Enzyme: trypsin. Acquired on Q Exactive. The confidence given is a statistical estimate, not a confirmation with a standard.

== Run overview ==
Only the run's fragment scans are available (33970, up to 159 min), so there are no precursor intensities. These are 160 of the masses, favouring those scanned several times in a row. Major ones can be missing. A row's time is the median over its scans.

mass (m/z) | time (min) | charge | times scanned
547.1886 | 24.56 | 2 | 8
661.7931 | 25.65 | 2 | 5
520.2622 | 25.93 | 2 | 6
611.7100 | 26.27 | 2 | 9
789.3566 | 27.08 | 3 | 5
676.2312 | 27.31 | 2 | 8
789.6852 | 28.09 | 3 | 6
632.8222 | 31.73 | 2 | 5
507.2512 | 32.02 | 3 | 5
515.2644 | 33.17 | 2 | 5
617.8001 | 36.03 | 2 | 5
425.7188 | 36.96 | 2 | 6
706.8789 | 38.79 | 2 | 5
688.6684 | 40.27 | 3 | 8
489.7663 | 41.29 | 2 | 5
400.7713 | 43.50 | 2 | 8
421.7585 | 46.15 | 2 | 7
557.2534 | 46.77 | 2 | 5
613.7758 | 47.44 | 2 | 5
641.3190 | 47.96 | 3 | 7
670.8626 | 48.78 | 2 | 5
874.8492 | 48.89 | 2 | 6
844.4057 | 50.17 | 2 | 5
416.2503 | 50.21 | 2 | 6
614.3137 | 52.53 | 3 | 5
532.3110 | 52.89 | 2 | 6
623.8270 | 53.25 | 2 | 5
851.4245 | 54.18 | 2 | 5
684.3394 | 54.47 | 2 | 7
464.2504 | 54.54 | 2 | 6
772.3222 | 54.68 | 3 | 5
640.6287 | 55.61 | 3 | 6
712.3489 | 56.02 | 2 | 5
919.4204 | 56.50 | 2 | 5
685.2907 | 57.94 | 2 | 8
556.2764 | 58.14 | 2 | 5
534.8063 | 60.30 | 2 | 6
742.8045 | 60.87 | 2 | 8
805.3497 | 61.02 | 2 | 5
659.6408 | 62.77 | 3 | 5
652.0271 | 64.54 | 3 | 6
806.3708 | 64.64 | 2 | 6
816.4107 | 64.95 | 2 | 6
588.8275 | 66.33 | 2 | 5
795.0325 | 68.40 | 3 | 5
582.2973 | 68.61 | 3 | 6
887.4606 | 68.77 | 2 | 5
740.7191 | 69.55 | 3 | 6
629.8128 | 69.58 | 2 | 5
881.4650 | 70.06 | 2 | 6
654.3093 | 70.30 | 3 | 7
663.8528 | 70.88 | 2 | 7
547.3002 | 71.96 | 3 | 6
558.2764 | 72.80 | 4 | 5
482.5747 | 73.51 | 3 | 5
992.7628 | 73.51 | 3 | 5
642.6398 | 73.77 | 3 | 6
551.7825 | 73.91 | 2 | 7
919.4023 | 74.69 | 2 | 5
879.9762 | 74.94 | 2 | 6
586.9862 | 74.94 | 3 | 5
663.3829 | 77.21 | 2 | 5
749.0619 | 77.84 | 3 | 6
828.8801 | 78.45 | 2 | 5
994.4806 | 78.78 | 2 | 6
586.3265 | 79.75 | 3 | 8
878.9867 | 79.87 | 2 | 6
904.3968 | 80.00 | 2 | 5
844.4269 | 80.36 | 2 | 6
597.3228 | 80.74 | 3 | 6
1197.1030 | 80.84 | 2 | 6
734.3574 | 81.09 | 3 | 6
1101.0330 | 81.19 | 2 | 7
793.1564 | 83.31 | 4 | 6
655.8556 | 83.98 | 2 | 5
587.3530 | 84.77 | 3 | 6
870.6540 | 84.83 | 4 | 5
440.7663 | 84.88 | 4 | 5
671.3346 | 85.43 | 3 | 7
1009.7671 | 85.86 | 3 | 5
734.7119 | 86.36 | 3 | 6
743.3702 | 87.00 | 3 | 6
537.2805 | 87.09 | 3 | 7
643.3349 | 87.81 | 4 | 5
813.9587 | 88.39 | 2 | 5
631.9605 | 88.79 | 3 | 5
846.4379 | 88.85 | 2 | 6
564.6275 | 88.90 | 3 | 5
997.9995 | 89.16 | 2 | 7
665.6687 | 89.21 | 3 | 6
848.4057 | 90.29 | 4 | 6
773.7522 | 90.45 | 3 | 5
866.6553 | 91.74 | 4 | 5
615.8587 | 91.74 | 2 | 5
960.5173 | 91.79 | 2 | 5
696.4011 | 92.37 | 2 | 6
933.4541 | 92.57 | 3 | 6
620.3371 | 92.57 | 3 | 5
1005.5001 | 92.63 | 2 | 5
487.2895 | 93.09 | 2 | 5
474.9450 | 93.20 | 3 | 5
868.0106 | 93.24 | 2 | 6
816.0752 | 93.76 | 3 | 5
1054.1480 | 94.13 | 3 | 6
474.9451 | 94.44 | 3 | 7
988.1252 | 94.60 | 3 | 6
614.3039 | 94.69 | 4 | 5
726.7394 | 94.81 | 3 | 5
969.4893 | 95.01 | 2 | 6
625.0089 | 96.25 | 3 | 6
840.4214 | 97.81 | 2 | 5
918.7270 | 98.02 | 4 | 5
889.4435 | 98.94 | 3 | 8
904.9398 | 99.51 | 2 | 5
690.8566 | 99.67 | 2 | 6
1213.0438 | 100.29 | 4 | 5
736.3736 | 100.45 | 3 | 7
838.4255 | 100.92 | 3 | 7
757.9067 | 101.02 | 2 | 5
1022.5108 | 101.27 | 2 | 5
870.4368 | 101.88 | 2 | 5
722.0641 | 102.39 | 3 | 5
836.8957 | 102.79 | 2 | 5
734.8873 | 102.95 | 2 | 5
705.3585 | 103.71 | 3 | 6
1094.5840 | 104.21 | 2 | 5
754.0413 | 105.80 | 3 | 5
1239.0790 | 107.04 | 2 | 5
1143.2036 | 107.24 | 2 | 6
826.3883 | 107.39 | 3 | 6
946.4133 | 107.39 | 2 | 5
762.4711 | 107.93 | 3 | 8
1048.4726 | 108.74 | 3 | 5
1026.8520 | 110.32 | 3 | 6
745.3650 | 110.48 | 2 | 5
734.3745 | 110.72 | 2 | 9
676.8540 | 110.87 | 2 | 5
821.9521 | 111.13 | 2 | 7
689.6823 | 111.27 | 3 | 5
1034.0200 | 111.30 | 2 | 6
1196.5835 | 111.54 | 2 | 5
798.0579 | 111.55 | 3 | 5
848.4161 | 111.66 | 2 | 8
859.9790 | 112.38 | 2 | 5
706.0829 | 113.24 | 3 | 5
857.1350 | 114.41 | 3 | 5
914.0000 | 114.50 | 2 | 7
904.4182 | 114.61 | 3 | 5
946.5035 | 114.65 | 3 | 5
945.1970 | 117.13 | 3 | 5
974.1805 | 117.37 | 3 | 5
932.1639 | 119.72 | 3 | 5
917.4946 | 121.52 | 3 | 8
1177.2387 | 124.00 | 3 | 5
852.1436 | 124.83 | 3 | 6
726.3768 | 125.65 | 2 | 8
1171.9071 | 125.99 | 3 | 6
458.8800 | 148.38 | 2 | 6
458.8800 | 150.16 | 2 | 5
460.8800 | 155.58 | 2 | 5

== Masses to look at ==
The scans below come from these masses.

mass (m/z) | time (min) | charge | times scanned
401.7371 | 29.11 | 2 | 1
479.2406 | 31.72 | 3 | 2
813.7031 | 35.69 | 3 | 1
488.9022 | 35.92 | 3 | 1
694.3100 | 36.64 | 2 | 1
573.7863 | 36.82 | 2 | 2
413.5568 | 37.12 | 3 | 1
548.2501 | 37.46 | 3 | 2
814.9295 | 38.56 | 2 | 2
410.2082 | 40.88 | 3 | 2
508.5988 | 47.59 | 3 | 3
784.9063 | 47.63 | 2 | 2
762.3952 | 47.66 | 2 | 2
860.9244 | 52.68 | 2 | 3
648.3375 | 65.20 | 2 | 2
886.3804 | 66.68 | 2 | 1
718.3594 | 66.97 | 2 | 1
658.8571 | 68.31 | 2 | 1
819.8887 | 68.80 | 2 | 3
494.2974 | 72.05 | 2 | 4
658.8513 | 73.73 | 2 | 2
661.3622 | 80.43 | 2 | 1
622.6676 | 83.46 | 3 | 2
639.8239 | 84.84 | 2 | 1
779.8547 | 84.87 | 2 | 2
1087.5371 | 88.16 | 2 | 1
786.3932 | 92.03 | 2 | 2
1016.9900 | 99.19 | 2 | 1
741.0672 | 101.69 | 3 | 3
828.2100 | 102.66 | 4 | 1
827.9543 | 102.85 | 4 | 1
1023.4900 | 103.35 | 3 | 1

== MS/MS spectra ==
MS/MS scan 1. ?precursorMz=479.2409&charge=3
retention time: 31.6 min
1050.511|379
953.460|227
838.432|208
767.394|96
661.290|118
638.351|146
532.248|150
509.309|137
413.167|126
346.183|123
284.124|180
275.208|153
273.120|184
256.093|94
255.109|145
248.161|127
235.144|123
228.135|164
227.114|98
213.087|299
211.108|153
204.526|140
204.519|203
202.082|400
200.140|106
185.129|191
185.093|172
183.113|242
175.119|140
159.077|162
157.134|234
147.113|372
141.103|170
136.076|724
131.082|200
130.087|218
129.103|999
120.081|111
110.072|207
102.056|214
Explained peaks:
y(1) +K: 147.113
y(2) +K: 275.208
y(4) +AY: 509.309
y(5) +E: 638.351
y(6) +E: 767.394
y(7) +A: 838.432
y(8) +D: 953.460
y(9) +P: 1050.511
b(2) +IN: 228.135
y(1)-H2O: 129.103
y(1)-NH3: 130.087
b(2)-NH3: 211.108
a(2): 200.140
int NSA-H2O: 255.109
int NSA: 273.120
int APD: 284.124
int PDAE: 413.167
E immonium: 102.056
Y immonium: 136.076
Ranked matches:
#1 INSAPDAEEAYKK, 99%

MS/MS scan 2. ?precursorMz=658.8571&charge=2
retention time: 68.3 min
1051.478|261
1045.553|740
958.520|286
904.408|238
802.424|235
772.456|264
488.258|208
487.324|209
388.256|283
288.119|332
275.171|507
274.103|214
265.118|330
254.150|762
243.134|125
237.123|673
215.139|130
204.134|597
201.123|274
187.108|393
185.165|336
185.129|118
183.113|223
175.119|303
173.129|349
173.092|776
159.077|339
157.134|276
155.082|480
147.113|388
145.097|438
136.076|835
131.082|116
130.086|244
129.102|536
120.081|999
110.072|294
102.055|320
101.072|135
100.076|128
Explained peaks:
y(1) +K: 147.113
y(2) +G: 204.134
y(3) +A: 275.171
y(4) +I: 388.256
y(5) +V: 487.324
y(8) +IGD: 772.456
y(10) +GE: 958.520
y(11) +S: 1045.553
b(2) +AT: 173.092
y(1)-H2O: 129.102
y(1)-NH3: 130.086
y(2)-NH3: 187.108
b(2)-H2O: 155.082
b(3)-H2O: 254.150
a(2): 145.097
int IA-CO: 157.134
int TV-CO: 173.129
int TV-H2O: 183.113
int IA: 185.129
int TV: 201.123
int EI-CO: 215.139
int EI: 243.134
int SGE: 274.103
E immonium: 102.055
Ranked matches:
#1 ATVSGEIGDVIAGK, 99%

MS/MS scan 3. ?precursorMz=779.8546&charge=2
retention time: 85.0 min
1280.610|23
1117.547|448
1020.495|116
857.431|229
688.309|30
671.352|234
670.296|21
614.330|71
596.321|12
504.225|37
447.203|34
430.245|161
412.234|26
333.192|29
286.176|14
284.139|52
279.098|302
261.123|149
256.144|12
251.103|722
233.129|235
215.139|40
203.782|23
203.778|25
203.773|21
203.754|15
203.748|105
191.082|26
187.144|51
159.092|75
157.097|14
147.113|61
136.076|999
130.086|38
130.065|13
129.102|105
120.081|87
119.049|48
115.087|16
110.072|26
Explained peaks:
y(1) +K: 147.113
y(2) +W: 333.192
y(3) +P: 430.245
y(5) +PS: 614.330
y(6) +G: 671.352
y(7) +W: 857.431
y(8) +Y: 1020.495
y(9) +P: 1117.547
y(10) +Y: 1280.610
b(2) +DY: 279.098
y(1)-H2O: 129.102
y(1)-NH3: 130.086
y(3)-H2O: 412.234
y(5)-H2O: 596.321
a(2): 251.103
int YP-CO: 233.129
int PW-CO: 256.144
int YP: 261.123
int PW: 284.139
int PYW: 447.203
int PYWG: 504.225
int PYWGPS: 688.309
Y immonium: 136.076
W immonium: 159.092
Ranked matches:
#1 DYYPYWGPSPWK, 99%

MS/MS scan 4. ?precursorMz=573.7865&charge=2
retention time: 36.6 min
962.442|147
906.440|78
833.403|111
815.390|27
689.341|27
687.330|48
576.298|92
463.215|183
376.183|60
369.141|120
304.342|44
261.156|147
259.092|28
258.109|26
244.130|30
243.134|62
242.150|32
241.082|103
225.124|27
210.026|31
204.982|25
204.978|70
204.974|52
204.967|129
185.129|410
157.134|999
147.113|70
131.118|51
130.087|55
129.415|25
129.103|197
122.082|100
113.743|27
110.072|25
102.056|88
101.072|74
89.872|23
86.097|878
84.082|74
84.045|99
Explained peaks:
y(1) +K: 147.113
y(2) +N: 261.156
y(3) +D: 376.183
y(4) +S: 463.215
y(5) +L: 576.298
y(7) +EQ: 833.403
y(8) +E: 962.442
b(2) +AL: 185.129
y(1)-H2O: 129.103
y(1)-NH3: 130.087
y(2)-NH3: 244.130
y(6)-NH3: 687.330
y(7)-H2O: 815.390
a(2): 157.134
int LE-H2O: 225.124
int EE-H2O: 241.082
int QL: 242.150
int LE: 243.134
int EQ: 258.109
int EE: 259.092
E-H2O immonium: 84.045
K-NH3 immonium: 84.082
L/I immonium: 86.097
Q immonium: 101.072
E immonium: 102.056
Ranked matches:
#1 ALEEQLSDNK, 99%

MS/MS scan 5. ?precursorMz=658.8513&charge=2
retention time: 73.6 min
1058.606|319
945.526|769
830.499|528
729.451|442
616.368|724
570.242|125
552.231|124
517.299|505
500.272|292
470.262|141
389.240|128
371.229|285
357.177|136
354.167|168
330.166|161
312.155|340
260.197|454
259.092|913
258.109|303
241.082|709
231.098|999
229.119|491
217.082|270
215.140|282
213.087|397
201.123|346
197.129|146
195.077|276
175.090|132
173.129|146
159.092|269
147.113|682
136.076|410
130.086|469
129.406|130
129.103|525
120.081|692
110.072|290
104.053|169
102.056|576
Explained peaks:
y(1) +K: 147.113
y(2) +I: 260.197
y(3) +E: 389.240
y(4) +Q: 517.299
y(5) +V: 616.368
y(6) +L: 729.451
y(7) +T: 830.499
y(8) +D: 945.526
y(9) +I: 1058.606
b(2) +EE: 259.092
y(1)-H2O: 129.103
y(1)-NH3: 130.086
y(3)-H2O: 371.229
y(4)-NH3: 500.272
b(2)-H2O: 241.082
b(3)-H2O: 354.167
b(5)-H2O: 570.242
a(1): 102.056
a(2): 231.098
int TL-H2O: 197.129
int ID-CO: 201.123
int TL: 215.140
int DT: 217.082
int ID: 229.119
int QE: 258.109
int IDT-H2O: 312.155
int IDT: 330.166
int VQE: 357.177
int LVQE: 470.262
Ranked matches:
#1 EEIDTLVQEIK, 99%

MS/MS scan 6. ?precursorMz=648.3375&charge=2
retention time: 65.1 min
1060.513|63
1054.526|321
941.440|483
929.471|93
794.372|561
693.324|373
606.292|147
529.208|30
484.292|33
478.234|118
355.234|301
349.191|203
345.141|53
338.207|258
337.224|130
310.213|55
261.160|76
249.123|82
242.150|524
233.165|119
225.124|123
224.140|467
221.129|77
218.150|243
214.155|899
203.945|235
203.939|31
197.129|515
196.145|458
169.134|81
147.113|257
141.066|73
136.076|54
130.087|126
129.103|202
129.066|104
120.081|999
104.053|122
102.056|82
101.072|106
Explained peaks:
y(1) +K: 147.113
y(2) +A: 218.150
y(3) +M: 349.191
y(4) +E: 478.234
y(6) +GA: 606.292
y(7) +S: 693.324
y(8) +T: 794.372
y(9) +F: 941.440
y(10) +L: 1054.526
b(2) +QL: 242.150
b(3) +L: 355.234
y(1)-H2O: 129.103
y(1)-NH3: 130.087
b(2)-H2O: 224.140
b(2)-NH3: 225.124
b(3)-H2O: 337.224
b(3)-NH3: 338.207
b(4)-H2O: 484.292
b(9)-H2O: 929.471
b(10)-H2O: 1060.513
a(1): 101.072
a(2): 214.155
int GA: 129.066
int FT-CO: 221.129
int LF-CO: 233.165
int FT: 249.123
int LF: 261.160
int SGAE: 345.141
E immonium: 102.056
M immonium: 104.053
F immonium: 120.081
Ranked matches:
#1 QLLFTSGAEMAK, 99%

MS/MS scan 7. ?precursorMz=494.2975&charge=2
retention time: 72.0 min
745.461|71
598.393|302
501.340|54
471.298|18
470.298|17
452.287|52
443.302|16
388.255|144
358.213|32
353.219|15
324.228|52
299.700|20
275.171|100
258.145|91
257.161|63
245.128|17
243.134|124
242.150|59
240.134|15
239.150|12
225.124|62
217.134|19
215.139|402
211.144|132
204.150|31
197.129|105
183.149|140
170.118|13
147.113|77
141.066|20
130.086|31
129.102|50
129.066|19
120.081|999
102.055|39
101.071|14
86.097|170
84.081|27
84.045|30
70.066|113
Explained peaks:
y(1) +K: 147.113
y(2) +Q: 275.171
y(3) +I: 388.255
y(4) +I: 501.340
y(5) +P: 598.393
y(5)^2: 299.700
y(6) +F: 745.461
b(2) +EL: 243.134
y(1)-H2O: 129.102
y(1)-NH3: 130.086
y(2)-H2O: 257.161
y(2)-NH3: 258.145
b(2)-H2O: 225.124
a(1): 102.055
a(2): 215.139
int PI-CO: 183.149
int PI: 211.144
int FP-CO: 217.134
int IQ: 242.150
int FP: 245.128
int PII: 324.228
int LFP: 358.213
int PIIQ: 452.287
int LFPI: 471.298
P immonium: 70.066
E-H2O immonium: 84.045
K-NH3 immonium: 84.081
L/I immonium: 86.097
Q immonium: 101.071
F immonium: 120.081
Ranked matches:
#1 ELFPIIQK, 99%

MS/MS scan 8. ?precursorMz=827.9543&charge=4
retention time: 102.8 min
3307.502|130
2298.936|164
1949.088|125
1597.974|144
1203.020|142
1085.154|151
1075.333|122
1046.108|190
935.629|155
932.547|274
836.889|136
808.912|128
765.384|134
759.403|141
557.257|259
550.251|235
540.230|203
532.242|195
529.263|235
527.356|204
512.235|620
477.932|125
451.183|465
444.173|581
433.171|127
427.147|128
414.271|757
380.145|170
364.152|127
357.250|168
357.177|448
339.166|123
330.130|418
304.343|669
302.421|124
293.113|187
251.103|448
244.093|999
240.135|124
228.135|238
Explained peaks:
y(3) +PLK: 357.250
y(4) +G: 414.271
y(5) +L: 527.356
y(9): 935.629
b(3) +AEE: 330.130
b(4) +N: 444.173
b(5) +I: 557.257
b(4)-NH3: 427.147
b(5)-NH3: 540.230
a(5): 529.263
int ENI-H2O: 339.166
int ENI: 357.177
int YEA: 364.152
int SYE: 380.145
int SYEA: 451.183
Ranked matches:
#1 AEENILSYEAVVQHELQYTRPVIVLGPLK, 90%

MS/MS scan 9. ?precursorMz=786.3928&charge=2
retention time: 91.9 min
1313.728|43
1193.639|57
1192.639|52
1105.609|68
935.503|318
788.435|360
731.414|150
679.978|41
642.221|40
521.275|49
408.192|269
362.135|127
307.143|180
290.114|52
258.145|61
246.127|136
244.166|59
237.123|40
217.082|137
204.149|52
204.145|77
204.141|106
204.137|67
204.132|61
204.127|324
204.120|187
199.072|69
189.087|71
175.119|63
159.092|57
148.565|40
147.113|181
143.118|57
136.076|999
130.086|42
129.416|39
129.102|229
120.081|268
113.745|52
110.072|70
Explained peaks:
y(1) +K: 147.113
y(2) +C[Carbamidomethyl]: 307.143
y(3) +T: 408.192
y(4) +L: 521.275
y(6) +PL: 731.414
y(7) +G: 788.435
y(8) +F: 935.503
y(10) +GL: 1105.609
y(11) +S: 1192.639
b(2) +DT: 217.082
y(1)-H2O: 129.102
y(1)-NH3: 130.086
y(2)-NH3: 290.114
b(2)-H2O: 199.072
b(3)-H2O: 362.135
a(2): 189.087
int SGL: 258.145
F immonium: 120.081
Y immonium: 136.076
y(11) 13C: 1193.639
Ranked matches:
#1 DTYSGLFGPLLTC[Carbamidomethyl]K, 99%

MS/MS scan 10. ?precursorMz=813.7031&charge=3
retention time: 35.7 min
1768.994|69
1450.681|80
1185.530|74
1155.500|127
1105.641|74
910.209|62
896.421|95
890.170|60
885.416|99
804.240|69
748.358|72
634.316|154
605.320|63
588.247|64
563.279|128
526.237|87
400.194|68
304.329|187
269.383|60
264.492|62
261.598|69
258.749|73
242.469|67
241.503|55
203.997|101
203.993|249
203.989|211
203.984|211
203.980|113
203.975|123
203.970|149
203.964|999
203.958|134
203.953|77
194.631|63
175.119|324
Explained peaks:
y(1) +R: 175.119
y(5): 563.279
y(6) +A: 634.316
y(7) +N: 748.358
y(8) +H: 885.416
y(11) +AND: 1185.530
b(3) +ERN: 400.194
b(8): 896.421
b(11) +DSG: 1155.500
Ranked matches:
#1 ERNNPGLDDSGVANDHNASSVDR, 90%

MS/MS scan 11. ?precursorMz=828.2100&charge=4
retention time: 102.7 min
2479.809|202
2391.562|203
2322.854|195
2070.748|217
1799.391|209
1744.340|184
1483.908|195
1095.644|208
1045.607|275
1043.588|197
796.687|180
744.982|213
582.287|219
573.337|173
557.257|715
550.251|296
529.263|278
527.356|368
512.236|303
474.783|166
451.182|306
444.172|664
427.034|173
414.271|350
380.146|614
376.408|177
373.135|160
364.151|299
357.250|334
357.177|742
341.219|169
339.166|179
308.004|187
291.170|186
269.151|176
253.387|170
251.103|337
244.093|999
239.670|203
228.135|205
Explained peaks:
y(3) +PLK: 357.250
y(4) +G: 414.271
y(5) +L: 527.356
y(13): 1483.908
y(18)^2: 1045.607
b(4): 444.172
b(5) +I: 557.257
a(5): 529.263
int ENI-H2O: 339.166
int NIL: 341.219
int ENI: 357.177
int YEA: 364.151
int EEN: 373.135
int SYE: 380.146
int SYEA: 451.182
Ranked matches:
#1 AEENILSYEAVVQHELQYTRPVIVLGPLK with an M+1 precursor, 90%

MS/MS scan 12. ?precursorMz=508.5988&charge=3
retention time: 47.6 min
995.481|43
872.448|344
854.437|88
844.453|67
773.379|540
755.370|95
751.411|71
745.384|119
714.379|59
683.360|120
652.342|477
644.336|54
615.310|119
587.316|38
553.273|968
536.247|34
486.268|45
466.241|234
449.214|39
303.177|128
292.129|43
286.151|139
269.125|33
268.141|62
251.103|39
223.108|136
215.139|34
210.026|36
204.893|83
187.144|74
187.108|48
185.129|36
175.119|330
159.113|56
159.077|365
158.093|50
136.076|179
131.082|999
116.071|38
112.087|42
Explained peaks:
y(1) +R: 175.119
y(2) +Q: 303.177
y(3) +Y: 466.241
y(4) +S: 553.273
y(5) +V: 652.342
y(6) +V: 751.411
y(8) +DE: 995.481
y(11)^2 +TLR: 683.360
b(2) +SA: 159.077
b(6): 644.336
b(7) +E: 773.379
b(8) +V: 872.448
y(1)-NH3: 158.093
y(2)-NH3: 286.151
y(3)-NH3: 449.214
y(4)-NH3: 536.247
b(7)-H2O: 755.370
b(8)-H2O: 854.437
a(2): 131.082
a(7): 745.384
a(8): 844.453
int VS-CO: 159.113
int VS: 187.108
int TL-CO: 187.144
int TL: 215.139
int SY-CO: 223.108
int SY: 251.103
int YQ: 292.129
int TLRD: 486.268
R-NH3 immonium: 112.087
Y immonium: 136.076
Ranked matches:
#1 SATLRDEVVSYQR, 99%

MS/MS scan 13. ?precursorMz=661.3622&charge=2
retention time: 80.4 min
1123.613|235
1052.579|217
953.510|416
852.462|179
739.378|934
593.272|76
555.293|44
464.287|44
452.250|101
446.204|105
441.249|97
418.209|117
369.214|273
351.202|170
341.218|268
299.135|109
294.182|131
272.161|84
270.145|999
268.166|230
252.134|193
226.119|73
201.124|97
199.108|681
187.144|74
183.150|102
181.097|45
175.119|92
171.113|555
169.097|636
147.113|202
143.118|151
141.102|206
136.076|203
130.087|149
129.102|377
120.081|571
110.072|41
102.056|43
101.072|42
Explained peaks:
y(1) +K: 147.113
y(2) +F: 294.182
y(3) +F: 441.249
y(4) +N: 555.293
y(6) +PS: 739.378
y(7) +L: 852.462
y(8) +T: 953.510
y(9) +V: 1052.579
y(10) +A: 1123.613
b(2) +TP: 199.108
b(3) +A: 270.145
b(4) +V: 369.214
y(1)-H2O: 129.102
y(1)-NH3: 130.087
b(2)-H2O: 181.097
b(3)-H2O: 252.134
b(4)-H2O: 351.202
b(5)-H2O: 452.250
a(2): 171.113
a(4): 341.218
int PA-CO: 141.102
int PA: 169.097
int VT: 201.124
int PAV: 268.166
int AVT: 272.161
int PSN: 299.135
int PSNF: 446.204
int PSNFF: 593.272
F immonium: 120.081
Ranked matches:
#1 TPAVTLPSNFFK, 99%

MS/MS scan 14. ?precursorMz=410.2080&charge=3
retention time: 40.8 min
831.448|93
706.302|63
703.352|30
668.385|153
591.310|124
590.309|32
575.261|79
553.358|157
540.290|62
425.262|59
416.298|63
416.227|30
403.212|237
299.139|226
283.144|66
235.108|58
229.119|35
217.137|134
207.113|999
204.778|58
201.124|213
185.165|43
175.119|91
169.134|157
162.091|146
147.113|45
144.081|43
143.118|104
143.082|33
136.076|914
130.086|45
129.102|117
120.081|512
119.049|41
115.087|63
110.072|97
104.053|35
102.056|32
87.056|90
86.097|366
Explained peaks:
y(1) +K: 147.113
y(3) +LR: 416.298
y(4) +H: 553.358
y(5) +D: 668.385
y(6) +Y: 831.448
y(6)^2: 416.227
b(2) +SF: 235.108
y(1)-H2O: 129.102
y(1)-NH3: 130.086
a(2): 207.113
L/I immonium: 86.097
H immonium: 110.072
F immonium: 120.081
Y immonium: 136.076
Ranked matches:
#1 SFYYDHLRK, 99%

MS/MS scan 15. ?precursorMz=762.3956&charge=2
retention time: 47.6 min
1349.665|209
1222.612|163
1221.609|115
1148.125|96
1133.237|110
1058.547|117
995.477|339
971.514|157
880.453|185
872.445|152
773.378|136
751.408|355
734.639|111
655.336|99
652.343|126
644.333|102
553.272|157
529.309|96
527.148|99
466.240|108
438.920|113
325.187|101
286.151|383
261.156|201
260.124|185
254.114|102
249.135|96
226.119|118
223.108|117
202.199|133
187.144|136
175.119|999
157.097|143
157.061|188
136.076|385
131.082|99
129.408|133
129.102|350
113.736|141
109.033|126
The same neutral mass as scan 12, at another charge and at about the same time. Shared peaks include that scan's b(7), b(8), y(1), y(3), y(4), y(5), y(6) and y(8).
Explained peaks:
y(1) +R: 175.119
y(3) +YQ: 466.240
y(4) +S: 553.272
y(5) +V: 652.343
y(6) +V: 751.408
y(7) +E: 880.453
y(8) +D: 995.477
b(3) +SAT: 260.124
b(5) +LR: 529.309
b(6) +D: 644.333
b(7) +E: 773.378
b(8) +V: 872.445
b(9) +V: 971.514
b(10) +S: 1058.547
b(11) +Y: 1221.609
b(12) +Q: 1349.665
y(2)-NH3: 286.151
a(2): 131.082
Y immonium: 136.076
b(11) 13C: 1222.612
Ranked matches:
#1 SATLRDEVVSYQR, 99%

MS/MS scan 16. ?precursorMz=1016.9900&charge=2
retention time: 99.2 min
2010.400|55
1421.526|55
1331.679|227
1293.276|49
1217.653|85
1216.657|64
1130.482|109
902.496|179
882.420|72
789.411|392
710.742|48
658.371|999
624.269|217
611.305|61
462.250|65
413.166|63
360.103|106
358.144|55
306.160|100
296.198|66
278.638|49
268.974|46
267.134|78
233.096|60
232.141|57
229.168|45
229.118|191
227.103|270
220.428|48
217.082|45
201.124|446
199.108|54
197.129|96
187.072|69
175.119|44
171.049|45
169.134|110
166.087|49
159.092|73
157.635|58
Explained peaks:
y(1) +R: 175.119
y(2) +M: 306.160
y(4) +GV: 462.250
y(6) +PV: 658.371
y(7) +M: 789.411
y(8) +L: 902.496
y(11) +SNL: 1216.657
y(12) +D: 1331.679
b(2) +DI: 229.118
b(10): 1130.482
a(2): 201.124
int PV-CO: 169.134
int PV: 197.129
int EDD: 360.103
y(11) 13C: 1217.653
Ranked matches:
#1 DIEDDIDSNLLMPVGVMR with an M+1 precursor, 99%

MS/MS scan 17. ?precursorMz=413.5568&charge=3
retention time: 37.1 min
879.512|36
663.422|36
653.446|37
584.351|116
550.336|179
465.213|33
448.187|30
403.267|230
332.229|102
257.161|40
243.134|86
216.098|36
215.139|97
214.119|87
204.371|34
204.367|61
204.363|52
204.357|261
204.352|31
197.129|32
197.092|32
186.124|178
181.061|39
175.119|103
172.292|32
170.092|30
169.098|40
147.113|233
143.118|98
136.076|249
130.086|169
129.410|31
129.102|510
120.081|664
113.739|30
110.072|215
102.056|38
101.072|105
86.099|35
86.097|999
Explained peaks:
y(1) +K: 147.113
y(3) +GK: 332.229
y(4) +A: 403.267
y(5) +F: 550.336
y(6) +L: 663.422
b(2) +VN: 214.119
b(4) +M[Oxidation]S: 448.187
y(1)-H2O: 129.102
y(1)-NH3: 130.086
b(2)-NH3: 197.092
a(2): 186.124
int SQ: 216.098
int AGK: 257.161
L/I immonium: 86.097
Q immonium: 101.072
F immonium: 120.081
Ranked matches:
#1 VNM[Oxidation]SQLFAGKK, 99%

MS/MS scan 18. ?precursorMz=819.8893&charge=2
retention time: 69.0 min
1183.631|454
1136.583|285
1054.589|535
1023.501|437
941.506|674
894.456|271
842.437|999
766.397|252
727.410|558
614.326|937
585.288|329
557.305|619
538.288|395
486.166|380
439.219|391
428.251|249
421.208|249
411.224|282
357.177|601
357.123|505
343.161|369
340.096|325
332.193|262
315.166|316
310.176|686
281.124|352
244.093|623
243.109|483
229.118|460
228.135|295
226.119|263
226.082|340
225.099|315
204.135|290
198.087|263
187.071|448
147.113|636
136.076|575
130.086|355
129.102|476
Explained peaks:
y(1) +K: 147.113
y(2) +Y: 310.176
y(3) +E: 439.219
y(4) +V: 538.288
y(6) +DI: 766.397
y(7) +Q: 894.456
y(8) +E: 1023.501
y(9) +L: 1136.583
b(2) +QN: 243.109
y(1)-H2O: 129.102
y(1)-NH3: 130.086
y(3)-H2O: 421.208
b(2)-H2O: 225.099
b(2)-NH3: 226.082
b(3)-NH3: 357.123
b(4)-NH3: 486.166
Y immonium: 136.076
Ranked matches:
#1 QNMELEQDIVEYK, 99%
Probably mixed in: LGGEVELVDLGPQQGK (2+), giving y(2) 204.135, b(3) 228.135, y(3) 332.193, b(4) 357.177, y(5) 557.305, b(6) 585.288, y(6) 614.326, y(7) 727.410, y(8) 842.437, y(9) 941.506, y(10) 1054.589, y(11) 1183.631

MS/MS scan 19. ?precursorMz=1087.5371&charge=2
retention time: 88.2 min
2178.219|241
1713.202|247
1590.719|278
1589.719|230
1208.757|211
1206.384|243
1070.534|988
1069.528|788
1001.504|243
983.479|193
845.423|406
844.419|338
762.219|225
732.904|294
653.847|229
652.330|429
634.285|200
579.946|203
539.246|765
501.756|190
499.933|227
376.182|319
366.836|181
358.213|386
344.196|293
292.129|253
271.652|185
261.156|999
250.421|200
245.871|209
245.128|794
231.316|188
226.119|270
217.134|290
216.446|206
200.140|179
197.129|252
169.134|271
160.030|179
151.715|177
Explained peaks:
y(2) +NK: 261.156
y(3) +D: 376.182
y(4) +Y: 539.246
y(5) +L: 652.330
y(14): 1589.719
b(2) +VP: 197.129
b(3) +F: 344.196
b(10): 1001.504
a(2): 169.134
int PFL: 358.213
y(14) 13C: 1590.719
Ranked matches:
#1 VPFLQSGGNTMYQVLYDNK, 90%

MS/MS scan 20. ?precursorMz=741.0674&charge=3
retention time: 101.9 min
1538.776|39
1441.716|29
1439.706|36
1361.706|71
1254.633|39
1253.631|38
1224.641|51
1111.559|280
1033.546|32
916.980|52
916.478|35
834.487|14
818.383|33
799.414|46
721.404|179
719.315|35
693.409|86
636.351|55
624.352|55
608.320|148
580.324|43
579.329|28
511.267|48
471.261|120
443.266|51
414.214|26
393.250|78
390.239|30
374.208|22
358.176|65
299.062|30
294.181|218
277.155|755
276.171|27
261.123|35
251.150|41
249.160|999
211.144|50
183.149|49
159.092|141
Explained peaks:
y(2) +FK: 294.181
y(3) +V: 393.250
y(4) +W: 579.329
y(5) +G: 636.351
y(6) +Y: 799.414
y(9) +PSQ: 1111.559
y(10) +L: 1224.641
y(11) +H: 1361.706
y(15)^2: 916.478
b(2) +IY: 277.155
b(3) +I: 390.239
y(2)-H2O: 276.171
a(2): 249.160
int IP-CO: 183.149
int IP: 211.144
int LH: 251.150
int PY: 261.123
int PPY: 358.176
int YIP: 374.208
int YLH: 414.214
int YIPP: 471.261
int PYLH: 511.267
int PPYLH: 608.320
int PYLHL: 624.352
int PSQYGW: 719.315
int PPYLHL: 721.404
W immonium: 159.092
y(15)^2 13C: 916.980
Ranked matches:
#1 IYIPPYLHLPSQYGWVFK, 99%

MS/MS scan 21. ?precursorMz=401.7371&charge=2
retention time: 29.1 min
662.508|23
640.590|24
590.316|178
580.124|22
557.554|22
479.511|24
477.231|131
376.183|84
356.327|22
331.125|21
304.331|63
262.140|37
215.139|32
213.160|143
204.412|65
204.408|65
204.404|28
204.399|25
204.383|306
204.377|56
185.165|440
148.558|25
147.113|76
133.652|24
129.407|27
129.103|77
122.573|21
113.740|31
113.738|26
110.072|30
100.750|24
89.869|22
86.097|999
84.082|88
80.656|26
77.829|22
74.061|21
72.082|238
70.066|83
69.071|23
Explained peaks: none
Ranked matches: not identified

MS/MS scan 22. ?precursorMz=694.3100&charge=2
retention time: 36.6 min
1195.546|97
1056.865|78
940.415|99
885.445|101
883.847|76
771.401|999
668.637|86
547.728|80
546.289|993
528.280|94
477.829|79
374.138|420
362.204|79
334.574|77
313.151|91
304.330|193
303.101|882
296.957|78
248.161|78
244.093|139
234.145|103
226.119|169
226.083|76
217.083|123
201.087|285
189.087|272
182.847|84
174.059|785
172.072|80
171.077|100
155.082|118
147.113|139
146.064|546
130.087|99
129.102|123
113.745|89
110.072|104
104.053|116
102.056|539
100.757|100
Explained peaks:
y(1) +K: 147.113
y(2) +S: 234.145
y(4) +GA: 362.204
y(6) +PS: 546.289
y(8) +PQ: 771.401
y(9) +N: 885.445
b(1) +[Acetyl]-M: 174.059
b(2) +E: 303.101
b(3) +A: 374.138
y(1)-H2O: 129.102
y(1)-NH3: 130.087
y(6)-H2O: 528.280
a(1): 146.064
int EA: 201.087
int EN-H2O: 226.083
int PQ: 226.119
int EN: 244.093
int QPS: 313.151
E immonium: 102.056
M immonium: 104.053
Ranked matches:
#1 [Acetyl]-MEAENPQPSGASK, 99%

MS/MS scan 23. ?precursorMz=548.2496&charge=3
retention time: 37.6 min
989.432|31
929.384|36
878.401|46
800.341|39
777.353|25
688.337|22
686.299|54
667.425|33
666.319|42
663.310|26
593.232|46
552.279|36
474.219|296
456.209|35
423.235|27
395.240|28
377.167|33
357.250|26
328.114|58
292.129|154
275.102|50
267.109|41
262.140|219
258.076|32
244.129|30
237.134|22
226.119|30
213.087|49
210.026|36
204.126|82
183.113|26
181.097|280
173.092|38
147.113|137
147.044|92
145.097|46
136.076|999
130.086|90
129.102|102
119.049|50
Explained peaks:
y(1) +K: 147.113
y(2) +D: 262.140
y(3) +D: 377.167
y(4) +P: 474.219
y(6) +PD: 686.299
y(7) +N: 800.341
y(8) +E: 929.384
b(2) +YQ: 292.129
y(1)-H2O: 129.102
y(1)-NH3: 130.086
y(2)-H2O: 244.129
y(4)-H2O: 456.209
b(2)-NH3: 275.102
int PD: 213.087
int VH: 237.134
int HE: 267.109
int DPD: 328.114
int VSVH: 423.235
Y immonium: 136.076
Ranked matches:
#1 YQVSVHENPDPDDK, 99%

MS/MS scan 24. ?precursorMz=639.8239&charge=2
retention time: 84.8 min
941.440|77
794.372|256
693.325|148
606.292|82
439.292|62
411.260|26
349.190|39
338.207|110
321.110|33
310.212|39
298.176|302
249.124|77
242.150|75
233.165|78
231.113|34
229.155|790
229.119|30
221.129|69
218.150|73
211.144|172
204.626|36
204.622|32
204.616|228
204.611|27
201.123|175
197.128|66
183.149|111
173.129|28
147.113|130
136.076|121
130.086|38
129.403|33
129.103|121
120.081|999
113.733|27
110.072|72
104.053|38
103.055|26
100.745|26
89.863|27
Relative to scan 6, the neutral mass is about 17.03 Da lighter. Recurring here: scan 6's y(1), y(2), y(3), y(6), y(7), y(8) and y(9). Moved by the same mass: that scan's b(3) to 338.207.
Explained peaks:
y(1) +K: 147.113
y(2) +A: 218.150
y(3) +M: 349.190
y(6) +GAE: 606.292
y(7) +S: 693.325
y(8) +T: 794.372
y(9) +F: 941.440
b(3) +[Gln->pyro-Glu]-QLL: 338.207
y(1)-H2O: 129.103
y(1)-NH3: 130.086
y(2)-NH3: 201.123
a(2): 197.128
a(3): 310.212
int FT-CO: 221.129
int FT-H2O: 231.113
int FT: 249.124
M immonium: 104.053
F immonium: 120.081
Ranked matches:
#1 [Gln->pyro-Glu]-QLLFTSGAEMAK, 99%

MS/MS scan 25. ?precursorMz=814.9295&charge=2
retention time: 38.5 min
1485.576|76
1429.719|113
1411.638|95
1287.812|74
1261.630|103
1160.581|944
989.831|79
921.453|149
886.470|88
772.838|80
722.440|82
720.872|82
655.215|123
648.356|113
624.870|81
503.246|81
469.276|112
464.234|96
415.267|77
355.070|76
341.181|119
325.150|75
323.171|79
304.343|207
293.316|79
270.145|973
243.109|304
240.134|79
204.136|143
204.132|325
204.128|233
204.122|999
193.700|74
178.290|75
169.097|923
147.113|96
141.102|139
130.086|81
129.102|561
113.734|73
Explained peaks:
y(1) +K: 147.113
y(4) +STE: 464.234
y(6) +AL: 648.356
y(9) +SAD: 921.453
y(12) +PAA: 1160.581
y(13) +T: 1261.630
y(15) +PA: 1429.719
b(5): 469.276
y(1)-H2O: 129.102
y(1)-NH3: 130.086
int APA: 240.134
int PAT: 270.145
int APAT: 341.181
Ranked matches:
#1 KAPATPAASADALSTEK, 90%

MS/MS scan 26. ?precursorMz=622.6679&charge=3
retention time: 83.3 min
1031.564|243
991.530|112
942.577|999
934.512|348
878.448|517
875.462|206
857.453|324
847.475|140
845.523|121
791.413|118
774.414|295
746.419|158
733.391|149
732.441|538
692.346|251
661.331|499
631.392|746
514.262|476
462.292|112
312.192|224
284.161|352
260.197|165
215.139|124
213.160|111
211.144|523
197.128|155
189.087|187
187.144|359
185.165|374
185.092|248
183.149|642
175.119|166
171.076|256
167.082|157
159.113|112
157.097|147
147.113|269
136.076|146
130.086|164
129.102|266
Explained peaks:
y(1) +K: 147.113
y(2) +L: 260.197
y(4) +TT: 462.292
y(6) +DD: 692.346
y(7) +V: 791.413
y(8) +S: 878.448
y(9) +I: 991.530
b(4): 514.262
b(5) +F: 661.331
b(6) +I: 774.414
b(7) +T: 875.462
y(1)-H2O: 129.102
y(1)-NH3: 130.086
b(7)-H2O: 857.453
a(6): 746.419
Ranked matches:
#1 RIEDFITISVDDTTLK, 99%

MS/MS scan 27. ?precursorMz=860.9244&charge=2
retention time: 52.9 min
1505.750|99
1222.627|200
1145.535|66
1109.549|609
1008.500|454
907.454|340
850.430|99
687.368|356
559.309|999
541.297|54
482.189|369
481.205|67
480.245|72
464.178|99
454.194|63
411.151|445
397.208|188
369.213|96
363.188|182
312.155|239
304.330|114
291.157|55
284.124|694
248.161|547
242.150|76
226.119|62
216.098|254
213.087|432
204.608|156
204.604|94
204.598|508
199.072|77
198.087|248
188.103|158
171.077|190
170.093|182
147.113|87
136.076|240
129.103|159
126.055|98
Explained peaks:
y(1) +K: 147.113
y(2) +T: 248.161
y(3) +D: 363.188
y(5) +PV: 559.309
y(7) +GA: 687.368
y(8) +Y: 850.430
y(9) +G: 907.454
y(10) +T: 1008.500
y(11) +T: 1109.549
y(12) +L: 1222.627
y(15) +PDA: 1505.750
b(2) +QS: 216.098
y(1)-H2O: 129.103
y(5)-H2O: 541.297
b(2)-H2O: 198.087
b(2)-NH3: 199.072
b(4)-NH3: 411.151
b(5)-H2O: 481.205
b(5)-NH3: 482.189
a(2): 188.103
int PD: 213.087
int GAP: 226.119
int PDA: 284.124
int PVD: 312.155
int PDAL: 397.208
Y immonium: 136.076
Ranked matches:
#1 QSPDALTTGYGAPVDTK, 99%

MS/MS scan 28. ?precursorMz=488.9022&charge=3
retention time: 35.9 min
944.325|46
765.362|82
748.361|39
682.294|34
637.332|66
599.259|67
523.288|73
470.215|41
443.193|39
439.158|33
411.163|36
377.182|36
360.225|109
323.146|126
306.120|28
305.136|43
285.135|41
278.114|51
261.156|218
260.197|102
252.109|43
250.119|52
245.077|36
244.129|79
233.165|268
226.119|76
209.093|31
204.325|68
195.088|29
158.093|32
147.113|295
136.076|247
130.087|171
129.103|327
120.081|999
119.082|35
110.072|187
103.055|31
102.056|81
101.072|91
Explained peaks:
y(1) +K: 147.113
y(2) +N: 261.156
y(3) +V: 360.225
y(4) +Y: 523.288
y(5) +N: 637.332
b(3) +ANH: 323.146
b(4) +F: 470.215
b(5) +E: 599.259
y(1)-H2O: 129.103
y(1)-NH3: 130.087
y(2)-NH3: 244.129
y(6)-NH3: 748.361
b(3)-H2O: 305.136
b(3)-NH3: 306.120
b(6)-H2O: 682.294
a(2): 158.093
int NY-CO: 250.119
int NH: 252.109
int NY: 278.114
int HF: 285.135
int NYV: 377.182
Q immonium: 101.072
E immonium: 102.056
H immonium: 110.072
F immonium: 120.081
Y immonium: 136.076
Ranked matches:
#1 ANHFETQNYVNK, 99%

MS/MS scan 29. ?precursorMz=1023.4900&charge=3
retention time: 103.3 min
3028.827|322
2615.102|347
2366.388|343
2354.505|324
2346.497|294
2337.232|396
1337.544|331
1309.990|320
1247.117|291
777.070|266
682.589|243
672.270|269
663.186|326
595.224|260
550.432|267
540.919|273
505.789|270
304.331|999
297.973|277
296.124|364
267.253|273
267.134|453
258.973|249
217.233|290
Explained peaks: none
Ranked matches: unidentified

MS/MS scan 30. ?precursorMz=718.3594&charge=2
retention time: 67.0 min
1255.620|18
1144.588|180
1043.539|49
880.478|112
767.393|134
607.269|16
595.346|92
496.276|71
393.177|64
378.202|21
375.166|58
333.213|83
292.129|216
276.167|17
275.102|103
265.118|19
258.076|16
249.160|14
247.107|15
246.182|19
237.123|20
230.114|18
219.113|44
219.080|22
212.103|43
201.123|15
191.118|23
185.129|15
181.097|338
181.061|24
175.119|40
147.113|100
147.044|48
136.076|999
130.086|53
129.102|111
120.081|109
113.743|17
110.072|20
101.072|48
Explained peaks:
y(1) +K: 147.113
y(2) +V: 246.182
y(3) +S: 333.213
y(4) +Y: 496.276
y(5) +V: 595.346
y(7) +GD: 767.393
y(8) +L: 880.478
y(9) +Y: 1043.539
y(10) +T: 1144.588
b(2) +YQ: 292.129
b(3) +T: 393.177
y(1)-H2O: 129.102
y(1)-NH3: 130.086
y(11)-NH3: 1255.620
b(2)-NH3: 275.102
b(3)-H2O: 375.166
int QT-H2O: 212.103
int QT: 230.114
int TY-CO: 237.123
int TY-H2O: 247.107
int TY: 265.118
int TYL: 378.202
Q immonium: 101.072
Y immonium: 136.076
Ranked matches:
#1 YQTYLGDVYSVK, 99%

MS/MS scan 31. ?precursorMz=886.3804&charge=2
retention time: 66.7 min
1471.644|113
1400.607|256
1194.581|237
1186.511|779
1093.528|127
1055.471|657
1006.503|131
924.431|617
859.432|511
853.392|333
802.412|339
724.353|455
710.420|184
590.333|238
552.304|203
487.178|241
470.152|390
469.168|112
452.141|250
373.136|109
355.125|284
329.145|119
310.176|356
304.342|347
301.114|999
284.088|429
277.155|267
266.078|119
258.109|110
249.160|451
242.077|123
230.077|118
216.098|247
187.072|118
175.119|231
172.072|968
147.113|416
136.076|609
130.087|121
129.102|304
Explained peaks:
y(1) +K: 147.113
y(2) +Y: 310.176
y(4) +EI: 552.304
y(6) +GD: 724.353
y(7) +E: 853.392
y(8) +A: 924.431
y(9) +M: 1055.471
y(10) +M: 1186.511
y(12) +DV: 1400.607
y(13) +A: 1471.644
b(2) +NG: 172.072
b(3) +E: 301.114
b(5) +AD: 487.178
y(1)-H2O: 129.102
y(1)-NH3: 130.087
b(3)-NH3: 284.088
b(4)-NH3: 355.125
b(5)-H2O: 469.168
b(5)-NH3: 470.152
int GE: 187.072
int GEA: 258.109
int GEAD: 373.136
Y immonium: 136.076
Ranked matches:
#1 NGEADVMMAEGDEIYK, 99%
Probably mixed in: LYNTSTSFGPDGAMLAK (2+), giving b(2) 277.155, y(6) 590.333, y(8) 802.412, y(9) 859.432, y(10) 1006.503, y(11) 1093.528, y(12) 1194.581

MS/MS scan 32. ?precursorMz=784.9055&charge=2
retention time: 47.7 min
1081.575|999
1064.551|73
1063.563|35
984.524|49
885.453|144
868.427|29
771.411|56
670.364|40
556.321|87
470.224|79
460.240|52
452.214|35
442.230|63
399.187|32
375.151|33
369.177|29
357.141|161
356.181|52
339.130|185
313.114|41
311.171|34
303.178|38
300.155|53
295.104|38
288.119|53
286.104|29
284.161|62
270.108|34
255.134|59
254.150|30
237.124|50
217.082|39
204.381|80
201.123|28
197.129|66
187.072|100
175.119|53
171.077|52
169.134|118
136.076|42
Explained peaks:
y(1) +R: 175.119
y(2) +Q: 303.178
y(5) +GPV: 556.321
y(6) +N: 670.364
y(7) +T: 771.411
y(8) +N: 885.453
y(9) +V: 984.524
y(10) +P: 1081.575
b(2) +AD: 187.072
b(3) +T: 288.119
b(4) +S: 375.151
y(8)-NH3: 868.427
y(10)-H2O: 1063.563
y(10)-NH3: 1064.551
b(3)-H2O: 270.108
b(4)-H2O: 357.141
b(5)-H2O: 470.224
int PV-CO: 169.134
int PV: 197.129
int SL: 201.123
int DT: 217.082
int GPV: 254.150
int PVN: 311.171
Ranked matches:
#1 ADTSLPVNTNGPVQR, 99%

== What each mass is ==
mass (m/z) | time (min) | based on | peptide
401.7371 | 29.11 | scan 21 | unknown
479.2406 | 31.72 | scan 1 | INSAPDAEEAYKK
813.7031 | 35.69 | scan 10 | ERNNPGLDDSGVANDHNASSVDR
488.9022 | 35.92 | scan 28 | ANHFETQNYVNK
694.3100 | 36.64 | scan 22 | [Acetyl]-MEAENPQPSGASK
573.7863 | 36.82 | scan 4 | ALEEQLSDNK
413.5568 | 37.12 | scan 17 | VNM[Oxidation]SQLFAGKK
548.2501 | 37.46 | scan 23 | YQVSVHENPDPDDK
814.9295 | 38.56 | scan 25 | KAPATPAASADALSTEK
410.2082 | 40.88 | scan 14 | SFYYDHLRK
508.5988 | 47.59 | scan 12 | SATLRDEVVSYQR
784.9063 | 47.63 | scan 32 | ADTSLPVNTNGPVQR
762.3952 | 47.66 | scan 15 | SATLRDEVVSYQR
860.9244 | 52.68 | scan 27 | QSPDALTTGYGAPVDTK
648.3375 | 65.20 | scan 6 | QLLFTSGAEMAK
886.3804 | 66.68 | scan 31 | NGEADVMMAEGDEIYK
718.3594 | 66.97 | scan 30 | YQTYLGDVYSVK
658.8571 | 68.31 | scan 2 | ATVSGEIGDVIAGK
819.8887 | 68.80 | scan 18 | QNMELEQDIVEYK
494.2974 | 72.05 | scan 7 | ELFPIIQK
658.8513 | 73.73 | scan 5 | EEIDTLVQEIK
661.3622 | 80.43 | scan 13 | TPAVTLPSNFFK
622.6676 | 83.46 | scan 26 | RIEDFITISVDDTTLK
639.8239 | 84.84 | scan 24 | [Gln->pyro-Glu]-QLLFTSGAEMAK
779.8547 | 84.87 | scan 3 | DYYPYWGPSPWK
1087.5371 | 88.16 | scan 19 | VPFLQSGGNTMYQVLYDNK
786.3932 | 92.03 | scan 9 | DTYSGLFGPLLTC[Carbamidomethyl]K
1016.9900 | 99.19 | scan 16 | DIEDDIDSNLLMPVGVMR with an M+1 precursor
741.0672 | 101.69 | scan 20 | IYIPPYLHLPSQYGWVFK
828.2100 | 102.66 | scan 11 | AEENILSYEAVVQHELQYTRPVIVLGPLK with an M+1 precursor
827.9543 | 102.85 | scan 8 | AEENILSYEAVVQHELQYTRPVIVLGPLK
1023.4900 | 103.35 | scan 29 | unknown